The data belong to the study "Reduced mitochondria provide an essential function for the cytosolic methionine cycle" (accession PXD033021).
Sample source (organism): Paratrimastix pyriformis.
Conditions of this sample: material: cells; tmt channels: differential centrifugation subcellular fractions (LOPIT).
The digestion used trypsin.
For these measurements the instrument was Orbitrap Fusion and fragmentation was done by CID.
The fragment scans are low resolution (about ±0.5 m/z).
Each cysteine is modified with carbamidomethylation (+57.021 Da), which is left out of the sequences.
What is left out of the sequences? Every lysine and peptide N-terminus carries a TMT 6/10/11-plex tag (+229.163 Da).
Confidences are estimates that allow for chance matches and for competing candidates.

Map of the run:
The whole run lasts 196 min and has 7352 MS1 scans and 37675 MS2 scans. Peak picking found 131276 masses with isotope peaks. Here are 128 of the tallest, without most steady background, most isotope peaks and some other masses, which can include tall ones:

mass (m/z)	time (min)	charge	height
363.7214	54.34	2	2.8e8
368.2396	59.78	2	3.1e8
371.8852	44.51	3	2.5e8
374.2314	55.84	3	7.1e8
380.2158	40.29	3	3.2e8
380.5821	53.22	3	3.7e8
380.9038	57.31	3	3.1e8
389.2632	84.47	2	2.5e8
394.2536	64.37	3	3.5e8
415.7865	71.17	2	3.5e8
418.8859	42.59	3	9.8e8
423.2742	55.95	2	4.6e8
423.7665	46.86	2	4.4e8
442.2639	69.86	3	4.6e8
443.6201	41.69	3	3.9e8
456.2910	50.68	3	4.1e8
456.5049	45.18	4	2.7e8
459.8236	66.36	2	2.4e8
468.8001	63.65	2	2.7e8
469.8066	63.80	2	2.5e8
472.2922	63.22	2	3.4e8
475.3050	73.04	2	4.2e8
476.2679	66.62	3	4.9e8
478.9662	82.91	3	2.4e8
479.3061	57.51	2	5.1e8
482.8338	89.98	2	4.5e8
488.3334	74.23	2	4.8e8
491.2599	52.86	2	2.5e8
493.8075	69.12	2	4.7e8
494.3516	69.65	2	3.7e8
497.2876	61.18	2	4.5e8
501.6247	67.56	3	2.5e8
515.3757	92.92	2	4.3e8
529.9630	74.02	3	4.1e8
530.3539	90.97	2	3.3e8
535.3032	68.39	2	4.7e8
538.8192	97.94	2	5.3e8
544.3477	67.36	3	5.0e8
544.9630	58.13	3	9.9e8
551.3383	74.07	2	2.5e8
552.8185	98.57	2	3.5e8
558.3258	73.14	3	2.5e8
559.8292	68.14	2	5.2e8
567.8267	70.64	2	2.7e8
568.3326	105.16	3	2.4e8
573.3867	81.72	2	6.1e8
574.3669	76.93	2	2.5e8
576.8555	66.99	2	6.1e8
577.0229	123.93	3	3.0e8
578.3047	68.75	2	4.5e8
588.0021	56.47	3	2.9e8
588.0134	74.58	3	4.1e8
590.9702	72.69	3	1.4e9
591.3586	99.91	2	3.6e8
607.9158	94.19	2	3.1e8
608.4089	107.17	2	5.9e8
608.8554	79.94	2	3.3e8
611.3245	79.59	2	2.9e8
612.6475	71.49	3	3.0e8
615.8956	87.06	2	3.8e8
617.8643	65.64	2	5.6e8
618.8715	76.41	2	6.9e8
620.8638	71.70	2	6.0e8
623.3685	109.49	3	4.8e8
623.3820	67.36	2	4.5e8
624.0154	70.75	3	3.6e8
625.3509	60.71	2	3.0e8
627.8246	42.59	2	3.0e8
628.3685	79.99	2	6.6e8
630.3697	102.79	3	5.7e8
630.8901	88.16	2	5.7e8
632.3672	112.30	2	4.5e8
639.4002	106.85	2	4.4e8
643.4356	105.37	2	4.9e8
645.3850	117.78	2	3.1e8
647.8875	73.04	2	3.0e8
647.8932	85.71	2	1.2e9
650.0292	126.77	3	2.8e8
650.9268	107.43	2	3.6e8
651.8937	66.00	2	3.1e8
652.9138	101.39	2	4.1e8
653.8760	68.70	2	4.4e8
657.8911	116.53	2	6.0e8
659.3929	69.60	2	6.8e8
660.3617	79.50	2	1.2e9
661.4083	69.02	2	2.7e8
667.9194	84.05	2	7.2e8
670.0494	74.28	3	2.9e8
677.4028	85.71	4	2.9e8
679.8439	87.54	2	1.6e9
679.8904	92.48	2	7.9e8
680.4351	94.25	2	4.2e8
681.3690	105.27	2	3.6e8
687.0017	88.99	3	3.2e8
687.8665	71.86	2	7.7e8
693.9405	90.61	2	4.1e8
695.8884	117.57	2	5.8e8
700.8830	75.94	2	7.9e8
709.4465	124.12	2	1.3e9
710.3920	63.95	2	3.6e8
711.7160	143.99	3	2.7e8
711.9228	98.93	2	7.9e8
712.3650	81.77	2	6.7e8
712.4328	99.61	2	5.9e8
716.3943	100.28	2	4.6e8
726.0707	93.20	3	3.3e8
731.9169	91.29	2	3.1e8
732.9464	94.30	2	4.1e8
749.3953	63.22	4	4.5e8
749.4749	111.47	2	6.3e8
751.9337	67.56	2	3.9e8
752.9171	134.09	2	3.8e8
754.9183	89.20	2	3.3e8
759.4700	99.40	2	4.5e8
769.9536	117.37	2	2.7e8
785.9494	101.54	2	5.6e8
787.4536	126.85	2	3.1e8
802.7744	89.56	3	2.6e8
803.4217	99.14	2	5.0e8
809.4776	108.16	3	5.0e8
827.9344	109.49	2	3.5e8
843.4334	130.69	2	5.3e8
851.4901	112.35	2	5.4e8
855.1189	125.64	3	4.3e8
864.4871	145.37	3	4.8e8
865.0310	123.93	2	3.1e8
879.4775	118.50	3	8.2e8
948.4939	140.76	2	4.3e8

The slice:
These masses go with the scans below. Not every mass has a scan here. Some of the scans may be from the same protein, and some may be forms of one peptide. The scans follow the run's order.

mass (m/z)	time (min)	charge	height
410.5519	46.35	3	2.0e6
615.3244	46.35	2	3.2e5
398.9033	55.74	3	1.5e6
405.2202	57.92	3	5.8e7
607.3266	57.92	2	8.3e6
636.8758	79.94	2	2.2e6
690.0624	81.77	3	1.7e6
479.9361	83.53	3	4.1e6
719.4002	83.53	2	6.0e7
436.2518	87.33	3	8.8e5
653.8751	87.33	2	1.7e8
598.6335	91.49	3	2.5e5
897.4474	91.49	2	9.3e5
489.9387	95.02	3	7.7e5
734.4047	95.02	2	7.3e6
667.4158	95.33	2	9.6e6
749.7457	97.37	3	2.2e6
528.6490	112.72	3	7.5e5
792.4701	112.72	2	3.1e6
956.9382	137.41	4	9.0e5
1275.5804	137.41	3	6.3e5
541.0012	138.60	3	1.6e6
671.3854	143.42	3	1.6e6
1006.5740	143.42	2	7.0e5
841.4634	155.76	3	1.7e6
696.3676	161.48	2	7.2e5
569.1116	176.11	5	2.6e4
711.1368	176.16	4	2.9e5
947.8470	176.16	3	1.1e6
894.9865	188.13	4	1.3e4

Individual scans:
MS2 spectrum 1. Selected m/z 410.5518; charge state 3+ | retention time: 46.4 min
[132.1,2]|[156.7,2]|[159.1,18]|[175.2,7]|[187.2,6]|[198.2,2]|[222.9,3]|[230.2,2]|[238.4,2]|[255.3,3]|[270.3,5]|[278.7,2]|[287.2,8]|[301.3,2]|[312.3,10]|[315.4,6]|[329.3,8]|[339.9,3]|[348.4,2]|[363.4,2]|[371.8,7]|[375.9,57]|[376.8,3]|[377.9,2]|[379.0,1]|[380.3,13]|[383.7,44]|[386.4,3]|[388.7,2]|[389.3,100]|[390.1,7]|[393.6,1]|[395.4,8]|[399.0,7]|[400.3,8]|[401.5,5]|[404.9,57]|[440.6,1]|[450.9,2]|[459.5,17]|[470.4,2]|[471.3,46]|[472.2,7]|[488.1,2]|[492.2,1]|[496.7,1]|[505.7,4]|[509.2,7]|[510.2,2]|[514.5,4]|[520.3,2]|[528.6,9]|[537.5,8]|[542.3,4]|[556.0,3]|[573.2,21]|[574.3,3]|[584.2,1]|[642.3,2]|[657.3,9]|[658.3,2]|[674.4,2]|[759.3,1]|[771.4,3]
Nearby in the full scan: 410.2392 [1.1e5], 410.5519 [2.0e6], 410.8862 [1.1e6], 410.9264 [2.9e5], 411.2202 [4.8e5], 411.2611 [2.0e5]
Explained peaks:
- 404.9: parent-H2O+++
- 471.3: b3
- 573.2: y4
- 159.1: imm(W)
- 459.5: y3 or b6++
- 380.3: y5++
- 312.3: y2
- 528.6: b7++
- 657.3: b4
- 329.3: b1 or b4++
- 287.2: y4++
- 400.3: b2
- 175.2: y1
- 472.2: b3 13C
- 771.4: b5
- 574.3: y4 13C
- 658.3: b4 13C
Rank 1: VAAWNM[Oxidation]HR
Match probability: 99%
Other candidates: none
Protein: dihydropyrimidine dehydrogenase (NADP(+)) (PAPYR_2780, A0ABQ8UP25)

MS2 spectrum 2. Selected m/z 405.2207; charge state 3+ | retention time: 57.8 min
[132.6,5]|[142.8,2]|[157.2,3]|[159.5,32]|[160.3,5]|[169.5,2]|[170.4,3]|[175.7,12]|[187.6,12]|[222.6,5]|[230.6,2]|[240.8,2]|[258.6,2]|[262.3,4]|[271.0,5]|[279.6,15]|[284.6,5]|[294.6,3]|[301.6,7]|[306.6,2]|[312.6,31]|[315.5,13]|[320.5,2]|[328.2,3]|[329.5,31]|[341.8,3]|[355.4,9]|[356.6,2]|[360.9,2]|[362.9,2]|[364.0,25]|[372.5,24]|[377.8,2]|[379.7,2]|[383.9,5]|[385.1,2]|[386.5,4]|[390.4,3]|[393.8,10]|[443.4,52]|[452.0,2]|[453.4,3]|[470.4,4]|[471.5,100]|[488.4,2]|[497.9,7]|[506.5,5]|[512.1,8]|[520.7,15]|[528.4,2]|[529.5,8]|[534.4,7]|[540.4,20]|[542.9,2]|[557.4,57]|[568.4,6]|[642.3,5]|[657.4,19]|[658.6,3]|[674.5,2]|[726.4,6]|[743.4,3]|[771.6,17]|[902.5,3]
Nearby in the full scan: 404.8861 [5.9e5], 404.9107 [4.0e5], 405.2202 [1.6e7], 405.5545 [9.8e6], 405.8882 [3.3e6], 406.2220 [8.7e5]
Relative to scan 1, the neutral mass is about 15.99 Da lighter. The peaks in common include that scan's b3 and b5. Moved by the same mass, divided by the ion's charge: that scan's b7++ to 520.7, y4 to 557.4, y4++ to 279.6.
Explained peaks:
- 471.5: b3
- 557.4: y4
- 443.4: y3
- 159.5: imm(W)
- 329.5: b4++
- 364.0: y5-NH3++
- 372.5: y5++ or a2
- 540.4: y4-NH3
- 771.6: b5
- 520.7: b7++
- 279.6: y4++
- 726.4: y5-NH3
- 386.5: b5++
- 453.4: b3-H2O
- 743.4: y5
Rank 1: VAAWNMHR
Match probability: 99%
Other candidates: none
Protein: dihydropyrimidine dehydrogenase (NADP(+)) (PAPYR_2780, A0ABQ8UP25)

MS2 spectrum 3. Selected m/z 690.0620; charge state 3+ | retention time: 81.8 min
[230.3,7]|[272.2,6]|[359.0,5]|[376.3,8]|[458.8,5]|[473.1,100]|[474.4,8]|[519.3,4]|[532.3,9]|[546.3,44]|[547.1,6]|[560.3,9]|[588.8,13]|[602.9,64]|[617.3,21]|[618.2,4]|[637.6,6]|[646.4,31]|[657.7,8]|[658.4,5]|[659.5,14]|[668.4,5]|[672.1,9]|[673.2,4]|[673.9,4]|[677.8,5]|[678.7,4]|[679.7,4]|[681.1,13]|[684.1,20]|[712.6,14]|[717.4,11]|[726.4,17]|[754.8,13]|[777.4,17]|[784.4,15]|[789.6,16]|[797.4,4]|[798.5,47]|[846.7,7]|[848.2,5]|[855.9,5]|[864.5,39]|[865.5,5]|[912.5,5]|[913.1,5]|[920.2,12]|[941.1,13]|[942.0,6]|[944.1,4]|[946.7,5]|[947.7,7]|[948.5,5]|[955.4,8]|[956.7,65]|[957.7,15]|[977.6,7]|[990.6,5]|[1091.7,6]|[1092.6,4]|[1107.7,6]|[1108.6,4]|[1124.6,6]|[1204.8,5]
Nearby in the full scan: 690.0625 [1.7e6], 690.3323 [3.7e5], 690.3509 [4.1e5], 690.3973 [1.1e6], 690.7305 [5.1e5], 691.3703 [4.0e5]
Explained peaks:
- 473.1: b4++
- 602.9: b6++
- 798.5: b10++
- 546.3: b5++
- 864.5: y6
- 646.4: b7++
- 617.3: y4
- 684.1: parent-H2O+++
- 777.4: y5
- 726.4: b8++
- 789.6: b10-H2O++
- 754.8: b9++
- 717.4: b8-H2O++
- 560.3: y3
- 376.3: y1
- 977.6: y7
- 1091.7: b5
- 1124.6: y8
- 1204.8: b6
- 865.5: y6 13C
- 618.2: y4 13C
- 797.4: b3-H2O
- 1092.6: b5 13C
Rank 1: EKVEFISCGSPK
Match probability: 99%
Other candidates: none
Protein: dihydropyrimidine dehydrogenase (NADP(+)) (PAPYR_2780, A0ABQ8UP25)

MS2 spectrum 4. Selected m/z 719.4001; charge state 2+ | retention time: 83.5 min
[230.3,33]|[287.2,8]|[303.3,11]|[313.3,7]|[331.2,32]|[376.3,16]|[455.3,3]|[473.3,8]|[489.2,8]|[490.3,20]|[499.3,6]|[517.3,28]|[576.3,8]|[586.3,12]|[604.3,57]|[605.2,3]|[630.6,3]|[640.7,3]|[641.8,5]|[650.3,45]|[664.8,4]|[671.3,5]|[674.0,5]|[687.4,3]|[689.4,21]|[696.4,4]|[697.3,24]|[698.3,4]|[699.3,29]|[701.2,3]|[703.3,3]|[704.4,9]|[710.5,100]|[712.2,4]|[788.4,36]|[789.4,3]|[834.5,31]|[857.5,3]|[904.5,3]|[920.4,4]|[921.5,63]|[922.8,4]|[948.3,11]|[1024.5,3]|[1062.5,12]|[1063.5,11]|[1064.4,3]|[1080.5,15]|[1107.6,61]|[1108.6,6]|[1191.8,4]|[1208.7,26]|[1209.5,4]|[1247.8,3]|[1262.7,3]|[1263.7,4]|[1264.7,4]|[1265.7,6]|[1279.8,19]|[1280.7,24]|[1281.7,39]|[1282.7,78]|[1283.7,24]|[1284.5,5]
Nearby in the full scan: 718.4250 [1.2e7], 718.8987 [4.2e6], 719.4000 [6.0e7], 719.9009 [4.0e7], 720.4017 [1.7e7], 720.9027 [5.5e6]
Explained peaks:
- 710.5: parent-H2O++
- 921.5: y6
- 1107.6: y7
- 604.3: b3
- 650.3: y3
- 788.4: b5
- 331.2: b1
- 834.5: y5
- 699.3: b4-H2O
- 517.3: b2
- 689.4: a4
- 490.3: y2
- 376.3: y1
- 586.3: b3-H2O
- 1062.5: b7
- 948.3: b6
- 303.3: a1
- 704.4: y4-NH3
- 576.3: a3
- 473.3: y2-NH3
- 489.2: a2
- 1108.6: y7 13C
- 499.3: b2-H2O
- 920.4: a6
- 904.5: y6-NH3
- 789.4: b5 13C
- 605.2: b3 13C
Rank 1: TWSIACNK
Match probability: 99%
Other candidates: none
Protein: dihydropyrimidine dehydrogenase (NADP(+)) (PAPYR_2780, A0ABQ8UP25)

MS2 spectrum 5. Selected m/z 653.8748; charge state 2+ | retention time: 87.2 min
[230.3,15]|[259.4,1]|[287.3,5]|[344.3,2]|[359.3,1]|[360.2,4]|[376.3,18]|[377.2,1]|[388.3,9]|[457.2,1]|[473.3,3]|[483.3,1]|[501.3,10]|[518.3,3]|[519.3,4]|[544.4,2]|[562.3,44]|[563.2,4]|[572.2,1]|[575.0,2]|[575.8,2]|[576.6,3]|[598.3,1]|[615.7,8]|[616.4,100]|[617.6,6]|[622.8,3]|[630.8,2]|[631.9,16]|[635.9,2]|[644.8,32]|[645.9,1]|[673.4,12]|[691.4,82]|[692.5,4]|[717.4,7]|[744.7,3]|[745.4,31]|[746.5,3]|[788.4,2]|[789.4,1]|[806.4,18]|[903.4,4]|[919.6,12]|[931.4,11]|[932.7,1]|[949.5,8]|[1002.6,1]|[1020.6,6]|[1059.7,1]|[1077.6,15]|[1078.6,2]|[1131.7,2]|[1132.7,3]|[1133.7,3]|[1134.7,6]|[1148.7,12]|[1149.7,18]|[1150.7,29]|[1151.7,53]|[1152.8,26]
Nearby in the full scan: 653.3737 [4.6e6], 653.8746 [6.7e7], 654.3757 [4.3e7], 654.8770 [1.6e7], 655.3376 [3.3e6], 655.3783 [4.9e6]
Explained peaks:
- 616.4: b4
- 691.4: y3
- 562.3: y2
- 644.8: parent-H2O++
- 745.4: b5
- 376.3: y1
- 806.4: y4
- 673.4: y3-H2O
- 919.6: y5
- 931.4: b6
- 501.3: b3
- 388.3: b2
- 717.4: a5
- 1020.6: y6
- 617.6: b4 13C
- 287.3: b1
- 563.2: y2 13C
- 692.5: y3 13C
- 903.4: a6
- 360.2: a2
- 473.3: a3
- 746.5: b5 13C
- 544.4: y2-H2O
- 788.4: y4-H2O
- 377.2: y1 13C
- 483.3: b3-H2O
- 598.3: b4-H2O
Rank 1: GTLDEWK
Match probability: 99%
Other candidates: none
Protein: dihydropyrimidine dehydrogenase (NADP(+)) (PAPYR_2780, A0ABQ8UP25)

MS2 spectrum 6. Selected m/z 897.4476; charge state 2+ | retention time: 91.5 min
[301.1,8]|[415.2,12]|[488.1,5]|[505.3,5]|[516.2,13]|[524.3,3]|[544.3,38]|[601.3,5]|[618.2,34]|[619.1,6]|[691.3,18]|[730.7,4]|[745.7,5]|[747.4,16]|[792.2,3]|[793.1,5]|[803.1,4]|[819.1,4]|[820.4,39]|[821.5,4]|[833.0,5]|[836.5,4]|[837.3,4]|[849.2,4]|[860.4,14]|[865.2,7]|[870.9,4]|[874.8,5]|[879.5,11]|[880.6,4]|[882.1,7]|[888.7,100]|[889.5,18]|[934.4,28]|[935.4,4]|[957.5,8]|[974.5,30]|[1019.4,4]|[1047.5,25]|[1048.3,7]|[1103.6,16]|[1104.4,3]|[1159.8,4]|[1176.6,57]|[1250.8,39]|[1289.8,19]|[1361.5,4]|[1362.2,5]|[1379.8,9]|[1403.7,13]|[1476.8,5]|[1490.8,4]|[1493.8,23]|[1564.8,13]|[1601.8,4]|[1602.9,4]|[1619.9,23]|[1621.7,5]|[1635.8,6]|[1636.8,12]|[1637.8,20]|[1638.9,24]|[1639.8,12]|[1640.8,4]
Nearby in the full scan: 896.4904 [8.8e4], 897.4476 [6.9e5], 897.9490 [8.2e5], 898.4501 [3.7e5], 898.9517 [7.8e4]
Explained peaks:
- 888.7: parent-H2O++
- 1176.6: b8
- 820.4: b5
- 1250.8: y10
- 544.3: b3
- 618.2: y5
- 974.5: y8
- 934.4: b6
- 1047.5: b7
- 1619.9: b12
- 1493.8: y12
- 1289.8: b9
- 691.3: b4
- 1103.6: y9
- 747.4: y6
- 860.4: y7
- 516.2: a3
- 1403.7: b10
- 415.2: b2
- 1379.8: y11
- 957.5: y8-NH3
- 301.1: b1
- 1048.3: b7 13C
- 619.1: y5 13C
- 601.3: y5-NH3
- 1476.8: y12-NH3
- 505.3: y4
- 821.5: b5 13C
- 1601.8: b12-H2O
- 935.4: b6 13C
- 1490.8: b11
- 1104.4: y9 13C
Rank 1: ANEFQ[Deamidated]NIELNSER
Match probability: 98%
Other candidates: none
Protein: dihydropyrimidine dehydrogenase (NADP(+)) (PAPYR_2780, A0ABQ8UP25)

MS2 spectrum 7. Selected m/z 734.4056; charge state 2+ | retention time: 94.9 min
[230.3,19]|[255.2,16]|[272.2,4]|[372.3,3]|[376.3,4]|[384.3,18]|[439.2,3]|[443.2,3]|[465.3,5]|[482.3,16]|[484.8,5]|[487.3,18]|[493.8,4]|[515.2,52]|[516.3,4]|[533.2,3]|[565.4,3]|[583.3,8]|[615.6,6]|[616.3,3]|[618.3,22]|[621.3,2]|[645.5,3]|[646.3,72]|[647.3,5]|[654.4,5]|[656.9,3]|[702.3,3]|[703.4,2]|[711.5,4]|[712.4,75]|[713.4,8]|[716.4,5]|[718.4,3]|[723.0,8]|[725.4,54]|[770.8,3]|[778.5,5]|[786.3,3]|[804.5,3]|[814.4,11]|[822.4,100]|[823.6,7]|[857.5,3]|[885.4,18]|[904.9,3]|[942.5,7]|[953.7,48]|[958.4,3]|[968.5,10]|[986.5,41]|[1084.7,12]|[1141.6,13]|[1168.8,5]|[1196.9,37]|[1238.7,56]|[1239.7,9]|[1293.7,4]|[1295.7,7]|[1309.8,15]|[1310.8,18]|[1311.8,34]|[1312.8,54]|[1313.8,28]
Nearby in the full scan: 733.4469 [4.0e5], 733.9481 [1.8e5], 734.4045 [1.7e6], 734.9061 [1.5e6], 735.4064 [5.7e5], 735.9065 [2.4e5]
Explained peaks:
- 822.4: y8
- 646.3: b4
- 515.2: b3
- 953.7: y9
- 986.5: b8
- 618.3: a4
- 384.3: b2
- 885.4: b7
- 487.3: a3
- 482.3: y4
- 255.2: y2-NH3
- 1141.6: y11
- 1084.7: y10
- 814.4: b6
- 968.5: b8-H2O
- 583.3: y5
- 823.6: y8 13C
- 654.4: y6
- 465.3: y4-NH3
- 647.3: b4 13C
- 272.2: y2
- 516.3: b3 13C
- 1293.7: b11
- 804.5: y8-H2O
- 857.5: a7
- 565.4: y5-H2O
Rank 1: PGMMPAATPLPR
Match probability: 99%
Other candidates: none
Protein: dihydropyrimidine dehydrogenase (NADP(+)) (PAPYR_2780, A0ABQ8UP25)

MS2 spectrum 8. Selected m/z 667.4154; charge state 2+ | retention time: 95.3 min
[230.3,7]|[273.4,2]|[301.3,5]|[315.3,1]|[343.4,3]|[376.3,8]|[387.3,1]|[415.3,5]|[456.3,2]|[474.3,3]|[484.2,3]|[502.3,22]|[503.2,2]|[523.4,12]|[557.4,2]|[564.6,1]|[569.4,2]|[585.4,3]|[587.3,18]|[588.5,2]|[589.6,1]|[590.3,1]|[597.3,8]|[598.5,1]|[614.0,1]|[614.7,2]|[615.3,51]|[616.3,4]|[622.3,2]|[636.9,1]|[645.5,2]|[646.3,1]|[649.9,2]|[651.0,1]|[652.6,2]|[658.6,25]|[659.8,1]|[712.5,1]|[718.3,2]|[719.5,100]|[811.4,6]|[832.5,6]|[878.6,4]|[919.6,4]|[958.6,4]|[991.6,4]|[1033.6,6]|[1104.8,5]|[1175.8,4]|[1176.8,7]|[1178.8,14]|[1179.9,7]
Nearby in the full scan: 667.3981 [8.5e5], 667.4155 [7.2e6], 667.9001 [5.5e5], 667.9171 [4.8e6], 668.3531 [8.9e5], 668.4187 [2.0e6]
Explained peaks:
- 719.5: y4
- 615.3: b4
- 658.6: parent-H2O++
- 502.3: b3
- 587.3: a4
- 523.4: y2
- 376.3: y1
- 597.3: b4-H2O
- 811.4: b6
- 1033.6: y7
- 832.5: y5
- 415.3: b2
- 301.3: b1
- 958.6: b7
- 919.6: y6
- 616.3: b4 13C
- 474.3: a3
- 484.2: b3-H2O
- 622.3: y3
- 503.2: b3 13C
- 598.5: b4-H2O 13C
- 387.3: a2
Rank 1: ANSIPVFK
Match probability: 99%
Other candidates: none
Protein: dihydropyrimidine dehydrogenase (NADP(+)) (PAPYR_2780, A0ABQ8UP25)

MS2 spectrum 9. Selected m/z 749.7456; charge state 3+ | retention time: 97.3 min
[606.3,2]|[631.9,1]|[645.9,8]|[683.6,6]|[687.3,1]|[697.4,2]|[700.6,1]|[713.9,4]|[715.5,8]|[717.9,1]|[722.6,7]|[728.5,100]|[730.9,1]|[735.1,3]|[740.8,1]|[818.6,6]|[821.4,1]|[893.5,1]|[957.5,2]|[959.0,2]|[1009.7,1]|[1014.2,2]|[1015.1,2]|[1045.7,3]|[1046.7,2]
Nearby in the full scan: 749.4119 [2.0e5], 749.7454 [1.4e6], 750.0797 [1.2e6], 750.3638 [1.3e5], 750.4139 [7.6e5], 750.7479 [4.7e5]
Explained peaks:
- 715.5: y10++
- 645.9: b7++
- 818.6: b5
- 957.5: y8
Rank 1: TFQPDKDM[Oxidation]LPNLTPR
Match probability: 90%
Other candidates: none
Protein: dihydropyrimidine dehydrogenase (NADP(+)) (PAPYR_2780, A0ABQ8UP25)

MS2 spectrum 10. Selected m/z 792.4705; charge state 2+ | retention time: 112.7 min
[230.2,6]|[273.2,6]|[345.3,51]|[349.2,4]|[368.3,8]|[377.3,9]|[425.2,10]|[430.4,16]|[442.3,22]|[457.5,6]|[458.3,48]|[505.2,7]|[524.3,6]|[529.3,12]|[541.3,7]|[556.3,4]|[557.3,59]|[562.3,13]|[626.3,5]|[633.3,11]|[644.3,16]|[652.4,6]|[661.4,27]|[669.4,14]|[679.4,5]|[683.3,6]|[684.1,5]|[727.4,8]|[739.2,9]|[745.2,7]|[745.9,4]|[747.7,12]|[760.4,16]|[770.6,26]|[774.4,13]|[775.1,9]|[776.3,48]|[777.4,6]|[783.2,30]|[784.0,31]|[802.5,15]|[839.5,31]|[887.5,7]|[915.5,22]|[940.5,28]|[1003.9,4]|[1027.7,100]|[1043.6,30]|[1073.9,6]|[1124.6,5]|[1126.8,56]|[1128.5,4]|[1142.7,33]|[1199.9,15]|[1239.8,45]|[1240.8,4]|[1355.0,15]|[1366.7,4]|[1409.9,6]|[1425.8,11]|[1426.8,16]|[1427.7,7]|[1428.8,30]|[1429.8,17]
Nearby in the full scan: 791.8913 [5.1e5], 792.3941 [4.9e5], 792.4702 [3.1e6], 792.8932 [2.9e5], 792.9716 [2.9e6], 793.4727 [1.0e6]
Explained peaks:
- 1027.7: y10
- 557.3: b3
- 1126.8: y11
- 345.3: b1
- 458.3: b2
- 1239.8: y12
- 1142.7: b9
- 839.5: y8
- 783.2: parent-H2O++
- 1043.6: b8
- 940.5: y9
- 915.5: b7
- 442.3: y4
- 644.3: b4
- 430.4: a2
- 1199.9: b10
- 802.5: b6
- 669.4: y6
- 774.4: a6
- 529.3: a3
- 425.2: y4-NH3
- 727.4: b5-H2O
- 368.3: y3-NH3
- 541.3: y5
- 887.5: a7
- 652.4: y6-NH3
- 1409.9: b12
- 524.3: y5-NH3
- 626.3: b4-H2O
- 1124.6: b9-H2O
- 1240.8: y12 13C
Rank 1: DLVSTGIQVGPLR
Match probability: 99%
Other candidates: none
Protein: dihydropyrimidine dehydrogenase (NADP(+)) (PAPYR_2780, A0ABQ8UP25)

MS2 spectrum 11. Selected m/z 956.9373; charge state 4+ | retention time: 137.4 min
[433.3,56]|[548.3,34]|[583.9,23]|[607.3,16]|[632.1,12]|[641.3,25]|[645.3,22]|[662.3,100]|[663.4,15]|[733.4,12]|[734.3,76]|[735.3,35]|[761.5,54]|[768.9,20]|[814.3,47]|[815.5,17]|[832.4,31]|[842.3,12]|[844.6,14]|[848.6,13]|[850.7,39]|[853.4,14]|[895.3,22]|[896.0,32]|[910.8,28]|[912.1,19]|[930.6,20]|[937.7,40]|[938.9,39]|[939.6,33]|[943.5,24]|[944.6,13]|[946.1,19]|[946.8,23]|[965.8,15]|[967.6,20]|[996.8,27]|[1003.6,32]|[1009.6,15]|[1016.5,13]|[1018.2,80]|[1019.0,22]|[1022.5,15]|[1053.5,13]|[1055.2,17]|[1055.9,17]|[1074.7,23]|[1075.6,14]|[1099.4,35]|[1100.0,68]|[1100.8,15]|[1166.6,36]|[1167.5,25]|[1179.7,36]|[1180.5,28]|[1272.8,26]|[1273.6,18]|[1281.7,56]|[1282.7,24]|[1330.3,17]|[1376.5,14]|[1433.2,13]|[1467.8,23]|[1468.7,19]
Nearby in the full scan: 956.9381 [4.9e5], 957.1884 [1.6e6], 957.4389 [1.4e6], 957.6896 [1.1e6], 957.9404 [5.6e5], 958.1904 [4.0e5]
Explained peaks:
- 662.3: y4
- 1018.2: y19++
- 433.3: y2
- 1281.7: b9
- 761.5: y5
- 1166.6: b8
- 1179.7: y21++
- 1099.4: y20++
- 548.3: y3
- 1003.6: b15++
- 832.4: y6
- 910.8: y16++
- 1272.8: y22++
- 1167.5: b8 13C
- 943.5: y7-H2O
- 1282.7: b9 13C
- 1074.7: y8
- 1467.8: b10
- 895.3: b5
- 645.3: y4-NH3
- 967.6: y18++
- 1468.7: b10 13C
- 1330.3: y23++
- 607.3: b3
- 663.4: y4 13C
- 853.4: y15++
- 1075.6: y8 13C
- 1376.5: b23++
- 944.6: y7-H2O 13C
- 1053.5: b7
Rank 1: ETM[Oxidation]QCTGLDWCYTGGDCAGSAAIIEAVNDGK
Match probability: 99%
Other candidates: none
Protein: dihydropyrimidine dehydrogenase (NADP(+)) (PAPYR_2780, A0ABQ8UP25)

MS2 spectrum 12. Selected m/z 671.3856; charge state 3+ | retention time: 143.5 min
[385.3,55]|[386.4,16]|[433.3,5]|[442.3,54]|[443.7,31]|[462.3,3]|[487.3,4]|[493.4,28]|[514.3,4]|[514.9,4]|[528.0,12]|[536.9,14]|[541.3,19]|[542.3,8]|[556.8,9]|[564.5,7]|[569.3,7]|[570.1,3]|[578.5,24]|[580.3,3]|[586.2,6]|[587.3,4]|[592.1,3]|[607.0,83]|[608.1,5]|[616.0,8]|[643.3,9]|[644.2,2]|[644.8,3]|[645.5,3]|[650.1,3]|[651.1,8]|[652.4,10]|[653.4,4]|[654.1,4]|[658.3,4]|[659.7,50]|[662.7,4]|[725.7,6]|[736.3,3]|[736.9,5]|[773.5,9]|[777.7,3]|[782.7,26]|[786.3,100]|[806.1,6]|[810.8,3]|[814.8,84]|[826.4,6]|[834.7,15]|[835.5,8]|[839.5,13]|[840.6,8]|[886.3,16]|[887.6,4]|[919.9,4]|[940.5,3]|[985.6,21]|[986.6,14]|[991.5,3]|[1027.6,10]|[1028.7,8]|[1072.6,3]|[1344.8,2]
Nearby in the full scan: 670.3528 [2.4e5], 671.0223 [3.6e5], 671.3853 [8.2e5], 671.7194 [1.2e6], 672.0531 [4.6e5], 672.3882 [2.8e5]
Compared with scan 10, the neutral mass is about 428.21 Da heavier. Shared peaks include scan 10's y4, y5, y8, y9 and y10. Shifted by that mass: scan 10's b1 to 773.5 (b5 here), b3 to 985.6 (b7 here), b4 to 1072.6 (b8 here).
Explained peaks:
- 786.3: b13++
- 814.8: b14++
- 607.0: b10-H2O++
- 385.3: y3
- 442.3: y4
- 493.4: b7++
- 782.7: y7
- 578.5: b9-H2O++
- 985.6: b7
- 541.3: y5
- 386.4: y3 13C
- 536.9: b8++
- 986.6: b7 13C
- 839.5: y8
- 528.0: b8-H2O++
- 652.4: y6-NH3
- 1027.6: y10
- 773.5: b5
- 840.6: y8 13C
- 1028.7: y10 13C
- 542.3: y5 13C
- 616.0: b10++
- 826.4: y16++
- 514.3: y10++
- 658.3: b4
- 653.4: y6-NH3 13C
- 940.5: y9
- 462.3: b2
- 1072.6: b8
Rank 1: MTPVDLVSTGIQVGPLR
Match probability: 99%
Other candidates: none
Protein: dihydropyrimidine dehydrogenase (NADP(+)) (PAPYR_2780, A0ABQ8UP25)

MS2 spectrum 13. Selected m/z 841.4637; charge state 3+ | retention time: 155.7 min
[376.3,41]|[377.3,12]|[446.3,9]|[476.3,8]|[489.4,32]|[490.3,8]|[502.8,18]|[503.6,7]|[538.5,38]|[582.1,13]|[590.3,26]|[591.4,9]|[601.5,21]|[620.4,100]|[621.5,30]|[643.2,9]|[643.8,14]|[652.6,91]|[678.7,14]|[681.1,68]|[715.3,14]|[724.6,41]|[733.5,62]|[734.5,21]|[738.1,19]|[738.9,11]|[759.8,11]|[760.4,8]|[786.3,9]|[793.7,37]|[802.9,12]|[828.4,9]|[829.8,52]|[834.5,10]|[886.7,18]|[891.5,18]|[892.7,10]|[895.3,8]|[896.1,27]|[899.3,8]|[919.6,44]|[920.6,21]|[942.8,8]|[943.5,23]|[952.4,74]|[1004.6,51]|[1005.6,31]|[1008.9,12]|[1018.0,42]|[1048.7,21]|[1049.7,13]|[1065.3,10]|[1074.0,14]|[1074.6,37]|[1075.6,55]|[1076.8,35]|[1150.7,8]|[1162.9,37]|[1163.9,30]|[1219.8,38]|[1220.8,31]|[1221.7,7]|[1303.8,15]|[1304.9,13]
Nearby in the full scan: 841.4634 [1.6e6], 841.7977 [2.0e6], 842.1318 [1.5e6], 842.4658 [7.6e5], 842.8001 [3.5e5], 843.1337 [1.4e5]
Explained peaks:
- 620.4: y3
- 652.6: y10++
- 952.4: b17++
- 681.1: y11++
- 733.5: y4
- 1075.6: b8
- 1004.6: b7
- 919.6: y6
- 1018.0: b18++
- 724.6: y12++
- 376.3: y1
- 1219.8: b10
- 1076.8: b8 13C
- 489.4: y2
- 1005.6: b7 13C
- 1220.8: b10 13C
- 621.5: y3 13C
- 590.3: b3
- 920.6: y6 13C
- 1048.7: y7
- 734.5: y4 13C
- 601.5: b10-H2O++
- 738.1: b13++
- 891.5: b6
- 886.7: b16-H2O++
- 1303.8: y10
- 1074.0: b19++ or y19++
- 1049.7: y7 13C
- 1304.9: y10 13C
- 759.8: y13++
- 834.5: b5
- 892.7: b6 13C
- 591.4: b3 13C
- 476.3: b2
- 490.3: y2 13C
Rank 1: FVNPFGLASGPGTEN[Deamidated]AIMIK
Match probability: 95%
Other candidates: none
Protein: dihydropyrimidine dehydrogenase (NADP(+)) (PAPYR_2780, A0ABQ8UP25)

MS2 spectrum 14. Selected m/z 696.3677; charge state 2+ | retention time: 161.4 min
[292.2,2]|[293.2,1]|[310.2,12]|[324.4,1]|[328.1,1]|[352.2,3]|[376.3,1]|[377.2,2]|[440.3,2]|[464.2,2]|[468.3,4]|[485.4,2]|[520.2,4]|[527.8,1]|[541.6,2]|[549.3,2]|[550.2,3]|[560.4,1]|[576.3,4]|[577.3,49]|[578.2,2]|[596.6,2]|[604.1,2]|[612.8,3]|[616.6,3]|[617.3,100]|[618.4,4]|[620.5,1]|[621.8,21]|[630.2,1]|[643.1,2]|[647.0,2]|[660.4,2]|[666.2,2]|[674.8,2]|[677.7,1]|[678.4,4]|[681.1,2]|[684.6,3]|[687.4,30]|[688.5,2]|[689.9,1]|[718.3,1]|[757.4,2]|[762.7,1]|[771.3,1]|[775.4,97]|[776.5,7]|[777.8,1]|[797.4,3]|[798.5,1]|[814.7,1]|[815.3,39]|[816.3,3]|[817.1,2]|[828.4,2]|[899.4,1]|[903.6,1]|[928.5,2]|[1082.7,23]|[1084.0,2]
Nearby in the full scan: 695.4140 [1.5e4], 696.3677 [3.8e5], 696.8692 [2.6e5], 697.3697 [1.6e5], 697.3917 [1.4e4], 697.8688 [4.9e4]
Explained peaks:
- 617.3: y5
- 775.4: b5
- 577.3: b3
- 815.3: y7
- 687.4: parent-H2O++
- 1082.7: b8
- 310.2: y2
- 776.5: b5 13C
- 618.4: y5 13C
- 520.2: y4
- 797.4: y7-H2O
- 816.3: y7 13C
- 292.2: y2-H2O
- 549.3: a3
- 578.2: b3 13C
- 798.5: y7-H2O 13C
Rank 1: FSIPTPPICM
Match probability: 99%
Other candidates: none
Protein: dihydropyrimidine dehydrogenase (NADP(+)) (PAPYR_2780, A0ABQ8UP25)

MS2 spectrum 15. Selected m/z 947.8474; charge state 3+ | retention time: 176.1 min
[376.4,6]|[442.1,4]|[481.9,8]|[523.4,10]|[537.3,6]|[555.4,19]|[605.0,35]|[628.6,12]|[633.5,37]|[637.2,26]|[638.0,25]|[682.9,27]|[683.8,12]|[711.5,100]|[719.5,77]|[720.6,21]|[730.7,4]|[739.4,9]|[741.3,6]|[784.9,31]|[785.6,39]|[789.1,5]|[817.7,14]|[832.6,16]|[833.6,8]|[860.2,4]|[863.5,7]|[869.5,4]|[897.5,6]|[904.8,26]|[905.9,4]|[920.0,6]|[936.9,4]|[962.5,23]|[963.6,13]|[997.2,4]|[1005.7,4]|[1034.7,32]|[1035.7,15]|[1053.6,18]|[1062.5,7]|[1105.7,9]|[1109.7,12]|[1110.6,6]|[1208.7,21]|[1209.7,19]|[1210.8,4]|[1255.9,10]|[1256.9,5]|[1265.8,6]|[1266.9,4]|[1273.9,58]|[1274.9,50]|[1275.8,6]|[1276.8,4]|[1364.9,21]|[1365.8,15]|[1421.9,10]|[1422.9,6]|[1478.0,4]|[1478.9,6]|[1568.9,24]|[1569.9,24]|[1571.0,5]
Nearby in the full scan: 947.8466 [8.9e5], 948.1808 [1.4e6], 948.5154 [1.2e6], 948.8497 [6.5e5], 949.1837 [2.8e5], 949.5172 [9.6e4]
Compared with scan 8, this peptide measures about 1507.70 Da heavier. Shared peaks include scan 8's y1, y2, y4 and y5.
Explained peaks:
- 719.5: y4
- 1273.9: y10
- 1274.9: y10 13C
- 633.5: b10++
- 605.0: b9++
- 1034.7: y7
- 784.9: b13++
- 682.9: b11++
- 904.8: b16++
- 1569.9: b13 13C
- 1568.9: b13
- 962.5: b7
- 720.6: y4 13C
- 1364.9: b11
- 1208.7: b9
- 555.4: b8++
- 1209.7: b9 13C
- 832.6: y5
- 1365.8: b11 13C
- 1035.7: y7 13C
- 817.7: y14++
- 963.6: b7 13C
- 1109.7: b8
- 1255.9: y10-H2O
- 1421.9: b12
- 523.4: y2
- 739.4: y12++
- 1105.7: y8
- 481.9: b7++
- 863.5: b6
- 1265.8: b10
- 1422.9: b12 13C
- 376.4: y1
- 789.1: y13++
- 1256.9: y10-H2O 13C
- 1478.0: y12
- 1005.7: b18++
- 1266.9: b10 13C
- 860.2: b15-H2O++
- 730.7: y12-H2O++
Rank 1: DQGFDAVFVGVGFPAAN[Deamidated]SIPVFK
Match probability: 98%
Other candidates: none
Protein: dihydropyrimidine dehydrogenase (NADP(+)) (PAPYR_2780, A0ABQ8UP25)

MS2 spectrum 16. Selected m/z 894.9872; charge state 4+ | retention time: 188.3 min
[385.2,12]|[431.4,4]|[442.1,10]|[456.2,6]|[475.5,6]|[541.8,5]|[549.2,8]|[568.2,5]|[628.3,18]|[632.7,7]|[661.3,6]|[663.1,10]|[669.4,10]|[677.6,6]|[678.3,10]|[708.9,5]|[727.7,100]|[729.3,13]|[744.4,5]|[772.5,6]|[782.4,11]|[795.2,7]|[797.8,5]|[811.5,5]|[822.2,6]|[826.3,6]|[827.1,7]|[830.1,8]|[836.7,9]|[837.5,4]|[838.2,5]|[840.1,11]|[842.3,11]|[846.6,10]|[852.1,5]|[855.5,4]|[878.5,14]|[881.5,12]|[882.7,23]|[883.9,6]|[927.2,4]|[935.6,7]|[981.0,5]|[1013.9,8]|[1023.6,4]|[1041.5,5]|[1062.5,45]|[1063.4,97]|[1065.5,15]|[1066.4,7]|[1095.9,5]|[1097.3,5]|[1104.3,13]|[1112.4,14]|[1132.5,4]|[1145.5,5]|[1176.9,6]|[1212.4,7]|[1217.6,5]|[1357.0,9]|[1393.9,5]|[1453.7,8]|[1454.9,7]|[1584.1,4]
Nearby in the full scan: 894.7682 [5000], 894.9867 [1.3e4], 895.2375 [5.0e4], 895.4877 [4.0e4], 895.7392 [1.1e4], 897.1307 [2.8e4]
Compared with scan 12, the neutral mass is about 1564.78 Da heavier. The peaks in common include scan 12's y3, y4, y7 and y16++.
Explained peaks:
- 727.7: y14++ or b11++
- 1062.5: y20++ or b17++
- 628.3: b4
- 1112.4: y21++ or b18++
- 385.2: y3
- 782.4: y7
- 678.3: y13++ or b10++
- 442.1: y4
- 669.4: y6
- 1453.7: y14 or b11
- 935.6: b7
- 826.3: y16++
Rank 1: SIPTPPICMQVPPFMTPVDLVSTGIQVGPLR
Match probability: 99%
Other candidates: none
Protein: dihydropyrimidine dehydrogenase (NADP(+)) (PAPYR_2780, A0ABQ8UP25)

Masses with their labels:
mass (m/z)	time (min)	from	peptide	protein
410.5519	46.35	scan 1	VAAWNM[Oxidation]HR	dihydropyrimidine dehydrogenase (NADP(+)) (A0ABQ8UP25)
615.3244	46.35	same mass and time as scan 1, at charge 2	VAAWNM[Oxidation]HR	dihydropyrimidine dehydrogenase (NADP(+)) (A0ABQ8UP25)
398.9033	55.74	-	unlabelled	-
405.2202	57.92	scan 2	VAAWNMHR	dihydropyrimidine dehydrogenase (NADP(+)) (A0ABQ8UP25)
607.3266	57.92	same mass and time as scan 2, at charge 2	VAAWNMHR	dihydropyrimidine dehydrogenase (NADP(+)) (A0ABQ8UP25)
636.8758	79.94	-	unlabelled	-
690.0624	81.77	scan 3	EKVEFISCGSPK	dihydropyrimidine dehydrogenase (NADP(+)) (A0ABQ8UP25)
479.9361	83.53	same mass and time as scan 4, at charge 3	TWSIACNK	dihydropyrimidine dehydrogenase (NADP(+)) (A0ABQ8UP25)
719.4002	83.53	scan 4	TWSIACNK	dihydropyrimidine dehydrogenase (NADP(+)) (A0ABQ8UP25)
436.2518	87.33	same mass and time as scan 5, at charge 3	GTLDEWK	dihydropyrimidine dehydrogenase (NADP(+)) (A0ABQ8UP25)
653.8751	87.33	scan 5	GTLDEWK	dihydropyrimidine dehydrogenase (NADP(+)) (A0ABQ8UP25)
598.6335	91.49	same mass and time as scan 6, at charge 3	ANEFQ[Deamidated]NIELNSER	dihydropyrimidine dehydrogenase (NADP(+)) (A0ABQ8UP25)
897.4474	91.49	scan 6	ANEFQ[Deamidated]NIELNSER	dihydropyrimidine dehydrogenase (NADP(+)) (A0ABQ8UP25)
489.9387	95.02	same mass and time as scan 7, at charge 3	PGMMPAATPLPR	dihydropyrimidine dehydrogenase (NADP(+)) (A0ABQ8UP25)
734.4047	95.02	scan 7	PGMMPAATPLPR	dihydropyrimidine dehydrogenase (NADP(+)) (A0ABQ8UP25)
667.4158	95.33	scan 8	ANSIPVFK	dihydropyrimidine dehydrogenase (NADP(+)) (A0ABQ8UP25)
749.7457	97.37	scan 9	TFQPDKDM[Oxidation]LPNLTPR	dihydropyrimidine dehydrogenase (NADP(+)) (A0ABQ8UP25)
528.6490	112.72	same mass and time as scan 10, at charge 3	DLVSTGIQVGPLR	dihydropyrimidine dehydrogenase (NADP(+)) (A0ABQ8UP25)
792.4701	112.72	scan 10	DLVSTGIQVGPLR	dihydropyrimidine dehydrogenase (NADP(+)) (A0ABQ8UP25)
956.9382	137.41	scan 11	ETM[Oxidation]QCTGLDWCYTGGDCAGSAAIIEAVNDGK	dihydropyrimidine dehydrogenase (NADP(+)) (A0ABQ8UP25)
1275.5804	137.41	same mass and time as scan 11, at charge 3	ETM[Oxidation]QCTGLDWCYTGGDCAGSAAIIEAVNDGK	dihydropyrimidine dehydrogenase (NADP(+)) (A0ABQ8UP25)
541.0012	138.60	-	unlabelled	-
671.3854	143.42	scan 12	MTPVDLVSTGIQVGPLR	dihydropyrimidine dehydrogenase (NADP(+)) (A0ABQ8UP25)
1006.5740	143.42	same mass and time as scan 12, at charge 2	MTPVDLVSTGIQVGPLR	dihydropyrimidine dehydrogenase (NADP(+)) (A0ABQ8UP25)
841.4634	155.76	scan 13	FVNPFGLASGPGTEN[Deamidated]AIMIK	dihydropyrimidine dehydrogenase (NADP(+)) (A0ABQ8UP25)
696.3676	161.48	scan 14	FSIPTPPICM	dihydropyrimidine dehydrogenase (NADP(+)) (A0ABQ8UP25)
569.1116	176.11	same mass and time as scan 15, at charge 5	DQGFDAVFVGVGFPAAN[Deamidated]SIPVFK	dihydropyrimidine dehydrogenase (NADP(+)) (A0ABQ8UP25)
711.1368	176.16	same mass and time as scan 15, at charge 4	DQGFDAVFVGVGFPAAN[Deamidated]SIPVFK	dihydropyrimidine dehydrogenase (NADP(+)) (A0ABQ8UP25)
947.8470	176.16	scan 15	DQGFDAVFVGVGFPAAN[Deamidated]SIPVFK	dihydropyrimidine dehydrogenase (NADP(+)) (A0ABQ8UP25)
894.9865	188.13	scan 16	SIPTPPICMQVPPFMTPVDLVSTGIQVGPLR	dihydropyrimidine dehydrogenase (NADP(+)) (A0ABQ8UP25)

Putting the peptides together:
- Scans 1, 2, 3, 4, 5, 6, 7, 8, 9, 10, 11, 12, 13, 14, 15 and 16: 15 peptides of dihydropyrimidine dehydrogenase (NADP(+)) (PAPYR_2780, A0ABQ8UP25). These scans cover residues 267-289, 313-324, 377-388, 450-496, 502-553, 567-581, 588-600 and 629-635 of its 1051 residues.